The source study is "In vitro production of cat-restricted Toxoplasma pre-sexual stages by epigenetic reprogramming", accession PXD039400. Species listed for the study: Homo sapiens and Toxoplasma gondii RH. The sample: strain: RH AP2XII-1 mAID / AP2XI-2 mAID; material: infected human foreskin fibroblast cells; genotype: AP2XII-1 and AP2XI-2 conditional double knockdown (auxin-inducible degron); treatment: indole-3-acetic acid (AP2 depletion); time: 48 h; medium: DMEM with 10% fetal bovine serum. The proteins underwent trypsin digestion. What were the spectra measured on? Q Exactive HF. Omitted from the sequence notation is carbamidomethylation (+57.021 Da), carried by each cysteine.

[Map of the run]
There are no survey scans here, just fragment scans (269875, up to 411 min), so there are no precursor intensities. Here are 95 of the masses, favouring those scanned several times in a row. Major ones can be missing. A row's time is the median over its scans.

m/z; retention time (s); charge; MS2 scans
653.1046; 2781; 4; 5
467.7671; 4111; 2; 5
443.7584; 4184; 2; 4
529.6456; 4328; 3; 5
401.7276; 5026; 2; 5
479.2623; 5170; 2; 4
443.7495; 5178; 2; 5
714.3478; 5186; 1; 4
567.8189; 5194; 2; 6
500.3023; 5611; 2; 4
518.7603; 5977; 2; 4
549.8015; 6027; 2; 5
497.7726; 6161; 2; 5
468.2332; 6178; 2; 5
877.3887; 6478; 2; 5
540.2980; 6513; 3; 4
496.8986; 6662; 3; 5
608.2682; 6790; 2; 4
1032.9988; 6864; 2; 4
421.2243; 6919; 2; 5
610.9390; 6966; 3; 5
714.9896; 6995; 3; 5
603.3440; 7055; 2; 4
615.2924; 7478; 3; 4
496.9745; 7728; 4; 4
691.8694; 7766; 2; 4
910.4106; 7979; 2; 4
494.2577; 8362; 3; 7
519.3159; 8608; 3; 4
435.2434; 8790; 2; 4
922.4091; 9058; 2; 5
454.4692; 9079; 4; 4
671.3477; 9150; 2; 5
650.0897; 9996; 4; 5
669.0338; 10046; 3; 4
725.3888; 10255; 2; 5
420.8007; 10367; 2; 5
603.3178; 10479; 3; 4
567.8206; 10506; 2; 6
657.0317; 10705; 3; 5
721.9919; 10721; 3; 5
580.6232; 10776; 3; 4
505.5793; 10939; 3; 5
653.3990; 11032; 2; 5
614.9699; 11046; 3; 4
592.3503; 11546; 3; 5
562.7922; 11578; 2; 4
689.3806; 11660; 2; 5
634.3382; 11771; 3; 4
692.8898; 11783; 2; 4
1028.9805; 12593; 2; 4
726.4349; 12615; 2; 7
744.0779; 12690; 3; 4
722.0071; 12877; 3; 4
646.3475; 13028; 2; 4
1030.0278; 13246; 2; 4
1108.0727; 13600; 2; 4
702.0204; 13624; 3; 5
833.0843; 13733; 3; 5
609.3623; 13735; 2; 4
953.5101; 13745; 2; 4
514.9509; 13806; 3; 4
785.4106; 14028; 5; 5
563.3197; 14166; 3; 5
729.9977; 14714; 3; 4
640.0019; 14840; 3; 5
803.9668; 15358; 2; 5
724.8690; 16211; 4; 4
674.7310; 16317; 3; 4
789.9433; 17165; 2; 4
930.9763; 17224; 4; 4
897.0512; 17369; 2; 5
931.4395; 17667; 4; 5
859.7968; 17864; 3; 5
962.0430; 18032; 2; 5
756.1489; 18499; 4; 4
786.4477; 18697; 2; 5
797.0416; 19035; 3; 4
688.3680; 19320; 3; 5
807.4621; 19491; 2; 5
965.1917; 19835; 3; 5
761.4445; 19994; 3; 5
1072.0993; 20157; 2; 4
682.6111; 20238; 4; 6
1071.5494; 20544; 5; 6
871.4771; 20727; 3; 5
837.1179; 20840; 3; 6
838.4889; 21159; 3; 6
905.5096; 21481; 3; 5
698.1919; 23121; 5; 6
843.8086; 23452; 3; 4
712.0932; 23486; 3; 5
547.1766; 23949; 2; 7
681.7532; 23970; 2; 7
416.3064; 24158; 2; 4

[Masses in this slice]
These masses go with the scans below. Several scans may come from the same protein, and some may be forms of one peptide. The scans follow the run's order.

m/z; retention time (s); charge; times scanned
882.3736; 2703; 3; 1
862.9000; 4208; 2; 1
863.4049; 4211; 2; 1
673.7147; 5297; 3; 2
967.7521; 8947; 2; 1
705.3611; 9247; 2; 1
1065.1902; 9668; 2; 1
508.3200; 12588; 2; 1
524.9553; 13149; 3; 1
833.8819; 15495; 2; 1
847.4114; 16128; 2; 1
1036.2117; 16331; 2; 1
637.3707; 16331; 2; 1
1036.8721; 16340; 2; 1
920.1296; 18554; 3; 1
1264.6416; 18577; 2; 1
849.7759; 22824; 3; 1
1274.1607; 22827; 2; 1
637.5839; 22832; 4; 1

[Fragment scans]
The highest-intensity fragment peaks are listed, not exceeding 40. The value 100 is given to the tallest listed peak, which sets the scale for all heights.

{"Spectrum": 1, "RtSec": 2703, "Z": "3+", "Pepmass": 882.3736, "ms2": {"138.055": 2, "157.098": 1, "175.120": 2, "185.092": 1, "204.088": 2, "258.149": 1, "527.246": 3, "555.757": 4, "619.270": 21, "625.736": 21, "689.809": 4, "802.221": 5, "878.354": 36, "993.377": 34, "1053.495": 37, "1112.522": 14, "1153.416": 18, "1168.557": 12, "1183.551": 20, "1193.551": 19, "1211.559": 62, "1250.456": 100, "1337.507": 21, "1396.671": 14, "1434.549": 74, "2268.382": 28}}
Matched peaks:
m/z 175.120: y1 +R
m/z 619.270: y5
m/z 878.354: y8 +GSD
m/z 993.377: y9 +D
m/z 1153.416: y10 +C
m/z 1250.456: y11 +P
m/z 625.736: y11^2+
m/z 1337.507: y12 +S
m/z 1434.549: y13 +P
m/z 185.092: b2 +SP
m/z 1053.495: b10
m/z 527.246: b10^2+
m/z 555.757: b11^2+ +G
m/z 1211.559: b12 +T
m/z 1193.551: b12-18
m/z 689.809: b14-17^2+
m/z 157.098: a2
Plausible peptides:
#1 SPESRPQEAAGTPSPCDGSDGEEER (confidence 90%)

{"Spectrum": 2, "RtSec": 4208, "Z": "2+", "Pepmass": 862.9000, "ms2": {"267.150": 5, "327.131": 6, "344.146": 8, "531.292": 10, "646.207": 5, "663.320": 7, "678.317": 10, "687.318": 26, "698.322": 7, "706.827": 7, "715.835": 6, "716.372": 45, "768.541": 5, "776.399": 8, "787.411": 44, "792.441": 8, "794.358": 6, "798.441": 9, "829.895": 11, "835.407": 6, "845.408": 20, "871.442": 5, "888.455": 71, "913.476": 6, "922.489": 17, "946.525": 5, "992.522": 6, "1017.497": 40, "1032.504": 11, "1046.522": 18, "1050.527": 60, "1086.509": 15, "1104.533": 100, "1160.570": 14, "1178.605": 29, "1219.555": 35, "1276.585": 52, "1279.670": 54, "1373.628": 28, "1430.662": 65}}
Matched peaks:
m/z 531.292: y5
m/z 716.372: y7 +GQ
m/z 787.411: y8 +A
m/z 888.455: y9 +T
m/z 1017.497: y10 +E
m/z 1104.533: y11 +S
m/z 1219.555: y12 +D
m/z 1276.585: y13 +G
m/z 1373.628: y14 +P
m/z 687.318: y14^2+
m/z 1430.662: y15 +G
m/z 715.835: y15^2+
m/z 871.442: y9-17
m/z 1086.509: y11-18
m/z 678.317: y14-18^2+
m/z 706.827: y15-18^2+
m/z 267.150: a2
m/z 327.131: int(GPGD)
Plausible peptides:
#1 FFGPGDSETAGQGEGLR (confidence 99%)

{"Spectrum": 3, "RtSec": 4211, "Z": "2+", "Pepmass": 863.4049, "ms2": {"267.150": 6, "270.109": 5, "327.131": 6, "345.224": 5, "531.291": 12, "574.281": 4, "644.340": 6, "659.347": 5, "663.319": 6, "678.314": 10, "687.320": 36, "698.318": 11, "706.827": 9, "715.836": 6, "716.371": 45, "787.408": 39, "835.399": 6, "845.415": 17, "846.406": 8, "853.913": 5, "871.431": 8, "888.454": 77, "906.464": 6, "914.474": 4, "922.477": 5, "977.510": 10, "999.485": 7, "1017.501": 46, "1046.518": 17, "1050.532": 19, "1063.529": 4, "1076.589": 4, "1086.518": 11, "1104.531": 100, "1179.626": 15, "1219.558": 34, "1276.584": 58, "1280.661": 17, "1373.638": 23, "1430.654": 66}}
Matched peaks:
m/z 345.224: y3 +GLR
m/z 531.291: y5 +GE
m/z 659.347: y6 +Q
m/z 716.371: y7 +G
m/z 787.408: y8 +A
m/z 888.454: y9 +T
m/z 1017.501: y10 +E
m/z 1104.531: y11 +S
m/z 1219.558: y12 +D
m/z 1276.584: y13 +G
m/z 1373.638: y14 +P
m/z 687.320: y14^2+
m/z 1430.654: y15 +G
m/z 715.836: y15^2+
m/z 871.431: y9-17
m/z 999.485: y10-18
m/z 1086.518: y11-18
m/z 678.314: y14-18^2+
m/z 706.827: y15-18^2+
m/z 267.150: a2
m/z 270.109: int(PGD)
m/z 327.131: int(GPGD)
Plausible peptides:
#1 FFGPGDSETAGQGEGLR picked at isotope +1 (confidence 99%)

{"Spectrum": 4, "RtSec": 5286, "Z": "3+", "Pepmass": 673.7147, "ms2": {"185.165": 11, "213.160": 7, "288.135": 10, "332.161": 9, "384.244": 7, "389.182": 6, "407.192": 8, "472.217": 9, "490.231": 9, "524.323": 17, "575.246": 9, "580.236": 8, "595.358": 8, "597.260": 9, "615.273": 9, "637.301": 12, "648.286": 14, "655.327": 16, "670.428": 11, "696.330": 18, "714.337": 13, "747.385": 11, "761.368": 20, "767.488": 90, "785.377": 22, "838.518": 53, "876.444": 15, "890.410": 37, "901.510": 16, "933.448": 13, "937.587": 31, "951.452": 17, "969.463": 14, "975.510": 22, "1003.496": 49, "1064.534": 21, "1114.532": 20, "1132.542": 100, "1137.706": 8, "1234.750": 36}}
Matched peaks:
m/z 670.428: y6
m/z 767.488: y7 +P
m/z 384.244: y7^2+
m/z 838.518: y8 +A
m/z 937.587: y9 +V
m/z 1137.706: y11 +SL
m/z 1234.750: y12 +P
m/z 615.273: b6
m/z 714.337: b7 +V
m/z 785.377: b8 +A
m/z 969.463: b10 +PS
m/z 597.260: b6-18
m/z 696.330: b7-18
m/z 951.452: b10-18
m/z 1064.534: b11-18
m/z 524.323: int(PALNK)
Plausible peptides:
#1 QGQETAVAPSLVAPALNKPK (confidence 90%)
Apparently also in the isolation window: VIELELNEEEK [z=2] - b2 213.160, y5 648.286, y6 761.368, y7 890.410, y8 1003.496, y9 1132.542

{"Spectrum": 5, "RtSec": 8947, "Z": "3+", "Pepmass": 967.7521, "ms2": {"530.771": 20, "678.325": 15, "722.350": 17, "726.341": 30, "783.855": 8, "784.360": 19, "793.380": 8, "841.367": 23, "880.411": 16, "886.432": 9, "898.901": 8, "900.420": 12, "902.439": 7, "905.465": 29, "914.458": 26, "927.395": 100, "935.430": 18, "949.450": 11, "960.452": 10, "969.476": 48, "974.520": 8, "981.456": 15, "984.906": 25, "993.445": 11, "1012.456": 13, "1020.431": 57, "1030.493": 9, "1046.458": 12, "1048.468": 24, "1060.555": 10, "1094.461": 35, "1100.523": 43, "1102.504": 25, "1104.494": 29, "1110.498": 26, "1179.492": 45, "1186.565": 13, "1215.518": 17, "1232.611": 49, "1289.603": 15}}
Matched peaks:
m/z 530.771: y9^2+
m/z 726.341: y12^2+ +FED
m/z 783.855: y13^2+ +D
m/z 841.367: y14^2+ +D
m/z 927.395: y16^2+ +GD
m/z 984.906: y17^2+ +D
m/z 1020.431: y18^2+ +A
m/z 1179.492: y21^2+ +GNF
m/z 1104.494: b12
m/z 784.360: y13^2+ isotope
Plausible peptides:
#1 LSGVDAGNFADGDDDFEDVRLDDDATR picked at isotope +1 (confidence 70%)
#2 LSGVDAGN[Deamidated]FADGDDDFEDVRLDDDATR (confidence 15%)

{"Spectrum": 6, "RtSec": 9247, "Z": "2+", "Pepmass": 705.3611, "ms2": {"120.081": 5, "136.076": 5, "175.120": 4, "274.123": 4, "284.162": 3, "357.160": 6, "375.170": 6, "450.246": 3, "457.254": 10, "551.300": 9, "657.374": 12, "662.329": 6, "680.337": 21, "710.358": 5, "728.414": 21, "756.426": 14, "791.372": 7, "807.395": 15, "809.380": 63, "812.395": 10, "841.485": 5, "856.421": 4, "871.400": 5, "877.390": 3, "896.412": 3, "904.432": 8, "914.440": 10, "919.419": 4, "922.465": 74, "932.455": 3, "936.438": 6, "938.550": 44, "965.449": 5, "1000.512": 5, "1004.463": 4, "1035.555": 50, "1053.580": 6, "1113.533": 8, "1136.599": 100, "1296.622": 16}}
Matched peaks:
m/z 175.120: y1 +R
m/z 450.246: y4 +AFG
m/z 551.300: y5 +T
m/z 680.337: y6 +E
m/z 809.380: y7 +E
m/z 922.465: y8 +L
m/z 1035.555: y9 +L
m/z 1136.599: y10 +T
m/z 1296.622: y11 +C
m/z 274.123: b2 +IC
m/z 375.170: b3 +T
m/z 662.329: y6-18
m/z 791.372: y7-18
m/z 357.160: b3-18
m/z 120.081: Imm-F
Plausible peptides:
#1 ICTLLEETAFGR (confidence 99%)

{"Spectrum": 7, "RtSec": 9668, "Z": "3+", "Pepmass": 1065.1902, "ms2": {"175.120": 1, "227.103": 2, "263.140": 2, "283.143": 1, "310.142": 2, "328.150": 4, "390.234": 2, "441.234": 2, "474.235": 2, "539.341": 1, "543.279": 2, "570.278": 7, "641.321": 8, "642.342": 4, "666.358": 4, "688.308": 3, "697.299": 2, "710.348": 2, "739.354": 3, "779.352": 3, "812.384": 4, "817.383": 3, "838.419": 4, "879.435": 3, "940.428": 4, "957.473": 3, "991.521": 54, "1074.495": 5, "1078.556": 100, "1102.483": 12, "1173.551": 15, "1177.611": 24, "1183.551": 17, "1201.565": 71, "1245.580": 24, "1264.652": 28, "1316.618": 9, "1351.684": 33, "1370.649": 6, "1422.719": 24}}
Matched peaks:
m/z 175.120: y1 +R
m/z 666.358: y6
m/z 991.521: y9 +PVE
m/z 1078.556: y10 +S
m/z 1177.611: y11 +V
m/z 1264.652: y12 +S
m/z 1351.684: y13 +S
m/z 1422.719: y14 +A
m/z 688.308: b6
m/z 1102.483: b10
m/z 1201.565: b11 +V
m/z 1183.551: b11-18
m/z 812.384: b15-18^2+
m/z 1074.495: a10
m/z 227.103: int(PE)
m/z 263.140: int(VY)
m/z 310.142: int(PET-18)
m/z 328.150: int(PET)
m/z 441.234: int(PETL)
m/z 570.278: int(PETLE)
Plausible peptides:
#1 ATEEEKEDGLVPETLEASSVSPVETAGVYR picked at isotope +1 (confidence 90%)

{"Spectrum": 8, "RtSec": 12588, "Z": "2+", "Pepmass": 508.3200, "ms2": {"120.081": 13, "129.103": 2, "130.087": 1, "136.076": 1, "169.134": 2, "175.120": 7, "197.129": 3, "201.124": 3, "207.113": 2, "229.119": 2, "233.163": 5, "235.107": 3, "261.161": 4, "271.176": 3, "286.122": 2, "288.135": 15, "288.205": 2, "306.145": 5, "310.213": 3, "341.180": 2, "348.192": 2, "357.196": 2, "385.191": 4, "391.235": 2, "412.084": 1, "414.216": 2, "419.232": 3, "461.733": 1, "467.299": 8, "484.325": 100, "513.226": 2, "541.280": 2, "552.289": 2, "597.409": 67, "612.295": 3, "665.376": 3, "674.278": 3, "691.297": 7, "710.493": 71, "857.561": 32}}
Matched peaks:
m/z 175.120: y1 +R
m/z 288.205: y2 +L
m/z 484.325: y4 +PV
m/z 597.409: y5 +L
m/z 710.493: y6 +L
m/z 857.561: y7 +F
m/z 306.145: b3 +ASF
m/z 419.232: b4 +L
m/z 271.176: y2-17
m/z 467.299: y4-17
m/z 288.135: b3-18
m/z 391.235: a4
m/z 169.134: int(PV-28)
m/z 197.129: int(PV)
m/z 207.113: int(SF-28)
m/z 235.107: int(SF)
m/z 261.161: int(FL)
m/z 310.213: int(LPV)
m/z 348.192: int(SFL)
m/z 120.081: Imm-F
Plausible peptides:
#1 ASFLLPVLR (confidence 99%)

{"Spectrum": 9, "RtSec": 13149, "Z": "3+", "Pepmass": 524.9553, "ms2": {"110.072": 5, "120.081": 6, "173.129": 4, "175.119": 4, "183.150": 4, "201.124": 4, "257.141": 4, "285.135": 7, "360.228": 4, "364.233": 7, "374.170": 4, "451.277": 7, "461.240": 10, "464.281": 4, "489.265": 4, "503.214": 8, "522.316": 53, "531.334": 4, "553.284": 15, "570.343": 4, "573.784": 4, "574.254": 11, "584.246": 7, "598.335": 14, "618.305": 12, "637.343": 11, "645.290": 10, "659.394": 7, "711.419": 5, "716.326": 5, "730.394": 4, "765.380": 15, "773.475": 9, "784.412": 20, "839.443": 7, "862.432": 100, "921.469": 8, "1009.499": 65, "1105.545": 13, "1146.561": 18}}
Matched peaks:
m/z 360.228: y4
m/z 489.265: y5 +E
m/z 618.305: y6 +E
m/z 765.380: y7 +F
m/z 862.432: y8 +P
m/z 1009.499: y9 +F
m/z 1146.561: y10 +H
m/z 573.784: y10^2+
m/z 201.124: b2 +LS
m/z 711.419: b6
m/z 173.129: a2
m/z 257.141: int(HF-28)
m/z 285.135: int(HF)
m/z 364.233: int(LLH)
m/z 374.170: int(PFE)
m/z 503.214: int(PFEE)
m/z 574.254: int(PFEEA)
m/z 645.290: int(PFEEAA)
m/z 110.072: Imm-H
m/z 120.081: Imm-F
Plausible peptides:
#1 LSLLHFPFEEAAAK (confidence 99%)
Apparently also in the isolation window: GPVPLLSDVDPSHFDPLHR [z=4] - y1 175.119, y4 522.316, y5 637.343, y6 784.412, y7 921.469

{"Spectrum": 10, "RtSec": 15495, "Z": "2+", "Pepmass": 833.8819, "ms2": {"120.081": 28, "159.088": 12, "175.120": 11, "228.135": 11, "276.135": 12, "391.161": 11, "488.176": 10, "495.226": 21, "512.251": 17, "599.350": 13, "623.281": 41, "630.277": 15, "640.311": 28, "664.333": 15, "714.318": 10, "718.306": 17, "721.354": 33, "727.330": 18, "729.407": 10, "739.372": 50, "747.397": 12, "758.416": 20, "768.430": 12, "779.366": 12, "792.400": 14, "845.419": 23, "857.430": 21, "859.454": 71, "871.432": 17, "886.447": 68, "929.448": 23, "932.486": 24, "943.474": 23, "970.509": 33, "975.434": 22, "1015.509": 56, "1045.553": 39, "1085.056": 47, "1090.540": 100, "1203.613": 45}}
Matched peaks:
m/z 512.251: y3 +W[Dioxidation]FK
m/z 640.311: y4 +Q
m/z 739.372: y5 +V
m/z 886.447: y6 +F
m/z 276.135: b2 +FQ
m/z 391.161: b3 +D
m/z 495.226: y3-17
m/z 623.281: y4-17
m/z 488.176: b4-17
m/z 120.081: Imm-F
Plausible peptides:
#1 FQDNFEFVQW[Dioxidation]FK (confidence 35%)

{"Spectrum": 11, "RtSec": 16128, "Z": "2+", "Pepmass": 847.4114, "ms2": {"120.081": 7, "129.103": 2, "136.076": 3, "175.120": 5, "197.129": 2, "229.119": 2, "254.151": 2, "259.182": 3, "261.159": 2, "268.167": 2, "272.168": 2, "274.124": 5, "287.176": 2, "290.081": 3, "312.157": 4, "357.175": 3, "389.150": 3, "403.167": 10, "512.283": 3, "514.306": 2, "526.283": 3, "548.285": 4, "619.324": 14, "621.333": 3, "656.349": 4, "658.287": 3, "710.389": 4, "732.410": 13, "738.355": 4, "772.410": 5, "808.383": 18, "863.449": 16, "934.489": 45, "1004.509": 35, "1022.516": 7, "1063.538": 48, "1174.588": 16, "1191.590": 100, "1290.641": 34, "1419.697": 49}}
Matched peaks:
m/z 175.120: y1 +R
m/z 548.285: y4 +MLE
m/z 619.324: y5 +A
m/z 732.410: y6 +L
m/z 863.449: y7 +M
m/z 934.489: y8 +A
m/z 1063.538: y9 +E
m/z 1191.590: y10 +Q
m/z 1290.641: y11 +V
m/z 1419.697: y12 +E
m/z 274.124: b2 +LC
m/z 403.167: b3 +E
m/z 229.119: int(EV)
m/z 290.081: int(CE)
m/z 357.175: int(EVQ)
m/z 389.150: int(CEV)
Plausible peptides:
#1 LCEVQEAMLAMLER picked at isotope +1 (confidence 99%)

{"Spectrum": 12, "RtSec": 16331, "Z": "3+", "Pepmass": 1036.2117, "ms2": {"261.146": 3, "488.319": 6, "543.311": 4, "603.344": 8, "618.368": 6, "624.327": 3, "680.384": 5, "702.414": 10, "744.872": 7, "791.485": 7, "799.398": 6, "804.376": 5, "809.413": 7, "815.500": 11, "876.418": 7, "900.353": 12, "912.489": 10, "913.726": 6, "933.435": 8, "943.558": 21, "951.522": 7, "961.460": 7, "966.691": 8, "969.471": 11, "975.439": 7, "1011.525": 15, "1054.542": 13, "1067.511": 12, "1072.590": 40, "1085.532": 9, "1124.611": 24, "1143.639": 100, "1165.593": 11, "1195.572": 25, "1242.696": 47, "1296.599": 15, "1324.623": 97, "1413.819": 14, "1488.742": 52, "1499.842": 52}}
Matched peaks:
m/z 488.319: y4
m/z 603.344: y5 +D
m/z 702.414: y6 +V
m/z 815.500: y7 +L
m/z 943.558: y8 +Q
m/z 1072.590: y9 +E
m/z 1143.639: y10 +A
m/z 1242.696: y11 +V
m/z 1499.842: y14 +SGL
m/z 680.384: b8
m/z 1067.511: b11 +EEE
m/z 1195.572: b13 +GA
m/z 1324.623: b14 +E
m/z 804.376: b17^2+ +PSV
m/z 876.418: b19^2+ +SG
Plausible peptides:
#1 GRPAGAGLEEEGAEPSVSGLVAEQLVDITVR (confidence 99%)

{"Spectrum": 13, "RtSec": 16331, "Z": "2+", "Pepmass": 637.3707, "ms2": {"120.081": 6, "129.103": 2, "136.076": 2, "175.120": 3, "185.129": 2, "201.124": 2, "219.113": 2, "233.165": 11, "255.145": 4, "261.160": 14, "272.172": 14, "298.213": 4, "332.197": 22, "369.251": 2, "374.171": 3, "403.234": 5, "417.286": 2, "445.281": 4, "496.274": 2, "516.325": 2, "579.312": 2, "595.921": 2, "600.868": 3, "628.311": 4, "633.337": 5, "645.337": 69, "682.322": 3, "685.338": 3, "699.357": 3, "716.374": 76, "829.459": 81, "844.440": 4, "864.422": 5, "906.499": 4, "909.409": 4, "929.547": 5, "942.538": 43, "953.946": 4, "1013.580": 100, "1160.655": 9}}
Matched peaks:
m/z 175.120: y1 +R
m/z 272.172: y2 +P
m/z 645.337: y5 +PFE
m/z 716.374: y6 +A
m/z 829.459: y7 +L
m/z 942.538: y8 +L
m/z 1013.580: y9 +A
m/z 1160.655: y10 +F
m/z 261.160: b2 +IF
m/z 332.197: b3 +A
m/z 445.281: b4 +L
m/z 255.145: y2-17
m/z 628.311: y5-17
m/z 233.165: a2
m/z 417.286: a4
m/z 185.129: int(AL)
m/z 219.113: int(FA)
m/z 298.213: int(ALL)
m/z 369.251: int(ALLA)
m/z 374.171: int(PFE)
m/z 120.081: Imm-F
Plausible peptides:
#1 IFALLAPFEPR (confidence 99%)

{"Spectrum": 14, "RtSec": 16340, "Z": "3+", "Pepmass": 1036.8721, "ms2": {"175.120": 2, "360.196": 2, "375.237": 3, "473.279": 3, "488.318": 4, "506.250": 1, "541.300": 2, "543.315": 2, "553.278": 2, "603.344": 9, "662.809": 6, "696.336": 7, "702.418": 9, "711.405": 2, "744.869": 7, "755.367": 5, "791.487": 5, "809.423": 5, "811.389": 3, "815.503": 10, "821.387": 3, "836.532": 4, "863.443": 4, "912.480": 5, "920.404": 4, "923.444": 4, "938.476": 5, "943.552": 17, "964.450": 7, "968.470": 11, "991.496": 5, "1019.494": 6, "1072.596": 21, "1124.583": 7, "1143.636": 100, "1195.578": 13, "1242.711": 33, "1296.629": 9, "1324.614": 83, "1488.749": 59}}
Matched peaks:
m/z 175.120: y1 +R
m/z 375.237: y3 +TV
m/z 488.318: y4 +I
m/z 603.344: y5 +D
m/z 702.418: y6 +V
m/z 815.503: y7 +L
m/z 943.552: y8 +Q
m/z 1072.596: y9 +E
m/z 1143.636: y10 +A
m/z 1242.711: y11 +V
m/z 809.423: b9
m/z 938.476: b10 +E
m/z 1195.578: b13 +EGA
m/z 1324.614: b14 +E
m/z 662.809: b14^2+
m/z 541.300: int(PSVSGL)
Plausible peptides:
#1 GRPAGAGLEEEGAEPSVSGLVAEQLVDITVR picked at isotope +2 (confidence 90%)

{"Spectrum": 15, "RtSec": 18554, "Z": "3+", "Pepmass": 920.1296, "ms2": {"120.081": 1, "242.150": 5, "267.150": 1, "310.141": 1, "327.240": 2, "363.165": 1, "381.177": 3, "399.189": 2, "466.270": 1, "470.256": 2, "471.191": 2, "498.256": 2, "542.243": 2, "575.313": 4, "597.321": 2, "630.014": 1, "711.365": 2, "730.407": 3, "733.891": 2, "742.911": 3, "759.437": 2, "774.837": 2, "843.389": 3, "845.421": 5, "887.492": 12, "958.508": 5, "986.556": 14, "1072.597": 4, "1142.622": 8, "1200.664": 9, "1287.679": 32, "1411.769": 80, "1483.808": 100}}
Matched peaks:
m/z 730.407: y6
m/z 845.421: y7 +D
m/z 958.508: y8 +L
m/z 1142.622: y10 +AL
m/z 1411.769: y13 +PTA
m/z 267.150: a2
m/z 120.081: Imm-F
Plausible peptides:
#1 FFSTTSSSSSASAVPTAALLDALHSFR (confidence 60%)

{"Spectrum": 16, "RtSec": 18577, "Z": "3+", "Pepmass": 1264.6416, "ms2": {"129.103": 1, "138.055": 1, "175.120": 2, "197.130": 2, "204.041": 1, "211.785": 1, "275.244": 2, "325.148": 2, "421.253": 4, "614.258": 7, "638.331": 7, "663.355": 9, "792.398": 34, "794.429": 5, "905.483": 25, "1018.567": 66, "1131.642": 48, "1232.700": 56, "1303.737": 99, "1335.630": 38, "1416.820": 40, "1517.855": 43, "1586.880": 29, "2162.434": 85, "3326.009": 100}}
Matched peaks:
m/z 175.120: y1 +R
m/z 421.253: y3 +FV
m/z 663.355: y5 +NQ
m/z 792.398: y6 +E
m/z 905.483: y7 +I
m/z 1018.567: y8 +L
m/z 1131.642: y9 +L
m/z 1232.700: y10 +T
m/z 1303.737: y11 +A
m/z 1416.820: y12 +L
m/z 1517.855: y13 +T
m/z 197.130: int(PV)
Plausible peptides:
#1 GKPVTVFAEDPSAENDGEDNAQTLATLLIENQFVR picked at isotope +3 (confidence 75%)
#2 GKPVTVFAEDPSAENDGEDN[Deamidated]AQTLATLLIENQFVR picked at isotope +2 (confidence 5%)
#3 GKPVTVFAEDPSAEN[Deamidated]DGEDNAQTLATLLIENQFVR picked at isotope +2 (confidence 5%)

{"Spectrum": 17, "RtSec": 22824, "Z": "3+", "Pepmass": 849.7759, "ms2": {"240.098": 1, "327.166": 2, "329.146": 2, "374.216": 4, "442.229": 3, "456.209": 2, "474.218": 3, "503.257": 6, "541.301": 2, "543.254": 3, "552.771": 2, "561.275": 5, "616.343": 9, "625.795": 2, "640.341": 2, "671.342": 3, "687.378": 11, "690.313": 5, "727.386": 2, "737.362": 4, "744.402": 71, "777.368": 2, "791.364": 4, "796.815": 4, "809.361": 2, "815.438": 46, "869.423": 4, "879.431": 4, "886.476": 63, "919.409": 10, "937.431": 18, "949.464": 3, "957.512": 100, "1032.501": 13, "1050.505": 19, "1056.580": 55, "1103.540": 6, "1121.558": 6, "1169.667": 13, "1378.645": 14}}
Matched peaks:
m/z 374.216: y3 +AQR
m/z 503.257: y4 +E
m/z 616.343: y5 +L
m/z 687.378: y6 +A
m/z 744.402: y7 +G
m/z 815.438: y8 +A
m/z 886.476: y9 +A
m/z 957.512: y10 +A
m/z 1056.580: y11 +V
m/z 1169.667: y12 +L
m/z 474.218: b5
m/z 809.361: b8 +SFT
m/z 937.431: b9 +Q
m/z 1050.505: b10 +I
m/z 1121.558: b11 +A
m/z 1378.645: b13 +EQ
m/z 327.166: b4-18
m/z 456.209: b5-18
m/z 690.313: b7-18
m/z 791.364: b8-18
m/z 919.409: b9-18
m/z 1032.501: b10-18
m/z 1103.540: b11-18
m/z 329.146: int(AEQ)
m/z 442.229: int(QIAE)
Plausible peptides:
#1 TATAESFTQIAEQLVAAAGALEAQR (confidence 99%)

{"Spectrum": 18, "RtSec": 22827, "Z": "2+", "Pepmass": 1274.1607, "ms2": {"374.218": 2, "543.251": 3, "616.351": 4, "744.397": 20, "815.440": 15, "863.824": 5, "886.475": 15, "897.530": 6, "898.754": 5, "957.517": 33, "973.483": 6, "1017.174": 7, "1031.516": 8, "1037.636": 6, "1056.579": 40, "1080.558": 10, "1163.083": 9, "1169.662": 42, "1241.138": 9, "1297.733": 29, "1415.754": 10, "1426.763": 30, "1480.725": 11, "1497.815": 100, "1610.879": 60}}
The same neutral mass as scan 17, at another charge and at about the same time. Shared peaks include scan 17's y3, y5, y7, y8, y9, y10, y11 and y12.
Matched peaks:
m/z 374.218: y3 +AQR
m/z 616.351: y5 +LE
m/z 744.397: y7 +GA
m/z 815.440: y8 +A
m/z 886.475: y9 +A
m/z 957.517: y10 +A
m/z 1056.579: y11 +V
m/z 1169.662: y12 +L
m/z 1297.733: y13 +Q
m/z 1426.763: y14 +E
m/z 1497.815: y15 +A
m/z 1610.879: y16 +I
m/z 543.251: b6-18
Plausible peptides:
#1 TATAESFTQIAEQLVAAAGALEAQR (confidence 99%)

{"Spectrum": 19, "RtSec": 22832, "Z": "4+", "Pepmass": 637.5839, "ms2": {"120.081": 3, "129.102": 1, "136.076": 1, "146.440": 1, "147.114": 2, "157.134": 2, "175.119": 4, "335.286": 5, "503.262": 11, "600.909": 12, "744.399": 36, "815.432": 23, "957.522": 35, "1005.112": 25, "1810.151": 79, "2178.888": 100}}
Same neutral mass as scan 18, in a different charge state and at about the same time. The peaks in common include that scan's y7, y8 and y10.
Matched peaks:
m/z 175.119: y1 +R
m/z 503.262: y4 +EAQ
m/z 744.399: y7 +GAL
m/z 815.432: y8 +A
m/z 957.522: y10 +AA
m/z 120.081: Imm-F
Plausible peptides:
#1 TATAESFTQIAEQLVAAAGALEAQR (confidence 60%)

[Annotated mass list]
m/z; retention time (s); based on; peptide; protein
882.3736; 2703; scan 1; SPESRPQEAAGTPSPCDGSDGEEER; Rhodanese domain-containing protein (A0A7J6K3P9)
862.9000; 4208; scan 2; FFGPGDSETAGQGEGLR; Adaptin n terminal region domain-containing protein (B6KA26)
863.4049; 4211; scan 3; FFGPGDSETAGQGEGLR picked at isotope +1; Adaptin n terminal region domain-containing protein (B6KA26)
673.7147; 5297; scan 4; QGQETAVAPSLVAPALNKPK; MAPRE1
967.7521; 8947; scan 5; LSGVDAGNFADGDDDFEDVRLDDDATR picked at isotope +1 (uncertain); Rhodanese domain-containing protein (A0A7J6K3P9)
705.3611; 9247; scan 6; ICTLLEETAFGR; Adaptin n terminal region domain-containing protein (B6KA26)
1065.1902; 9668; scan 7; ATEEEKEDGLVPETLEASSVSPVETAGVYR picked at isotope +1; Rhodanese domain-containing protein (A0A7J6K3P9)
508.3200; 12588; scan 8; ASFLLPVLR; Adaptin n terminal region domain-containing protein (B6KA26)
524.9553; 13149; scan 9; LSLLHFPFEEAAAK; Adaptin n terminal region domain-containing protein (B6KA26)
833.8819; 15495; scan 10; FQDNFEFVQW[Dioxidation]FK (only a guess); MAPRE1, if the peptide is right
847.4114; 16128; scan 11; LCEVQEAMLAMLER picked at isotope +1; Adaptin n terminal region domain-containing protein (B6KA26)
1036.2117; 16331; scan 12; GRPAGAGLEEEGAEPSVSGLVAEQLVDITVR; Adaptin n terminal region domain-containing protein (B6KA26)
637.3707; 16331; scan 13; IFALLAPFEPR; Adaptin n terminal region domain-containing protein (B6KA26)
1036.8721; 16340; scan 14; GRPAGAGLEEEGAEPSVSGLVAEQLVDITVR picked at isotope +2; Adaptin n terminal region domain-containing protein (B6KA26)
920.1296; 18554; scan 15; FFSTTSSSSSASAVPTAALLDALHSFR (uncertain); Rhodanese domain-containing protein (A0A7J6K3P9), if the peptide is right
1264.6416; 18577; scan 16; GKPVTVFAEDPSAENDGEDNAQTLATLLIENQFVR picked at isotope +3 (uncertain); Rhodanese domain-containing protein (A0A7J6K3P9)
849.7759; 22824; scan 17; TATAESFTQIAEQLVAAAGALEAQR; Adaptin n terminal region domain-containing protein (B6KA26)
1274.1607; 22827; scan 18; TATAESFTQIAEQLVAAAGALEAQR; Adaptin n terminal region domain-containing protein (B6KA26)
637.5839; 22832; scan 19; TATAESFTQIAEQLVAAAGALEAQR (uncertain); Adaptin n terminal region domain-containing protein (B6KA26), if the peptide is right

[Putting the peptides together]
- Scans 1, 5, 7 and 16: 4 peptides of Rhodanese domain-containing protein (TGRH88_074770, A0A7J6K3P9, Toxoplasma gondii). These scans cover residues 711-737, 1098-1127, 1396-1420 and 1436-1470 of its 2233 residues. Scan 15 may belong here too.
- Scans 2, 3, 6, 8, 9, 11, 12, 13, 14, 17 and 18: 8 peptides of Adaptin n terminal region domain-containing protein (BN1205_093510, B6KA26, Toxoplasma gondii). These scans cover residues 296-306, 334-347, 455-479, 508-516, 553-583, 739-752, 784-800 and 1338-1349 of its 1355 residues. Scan 19 may belong here too.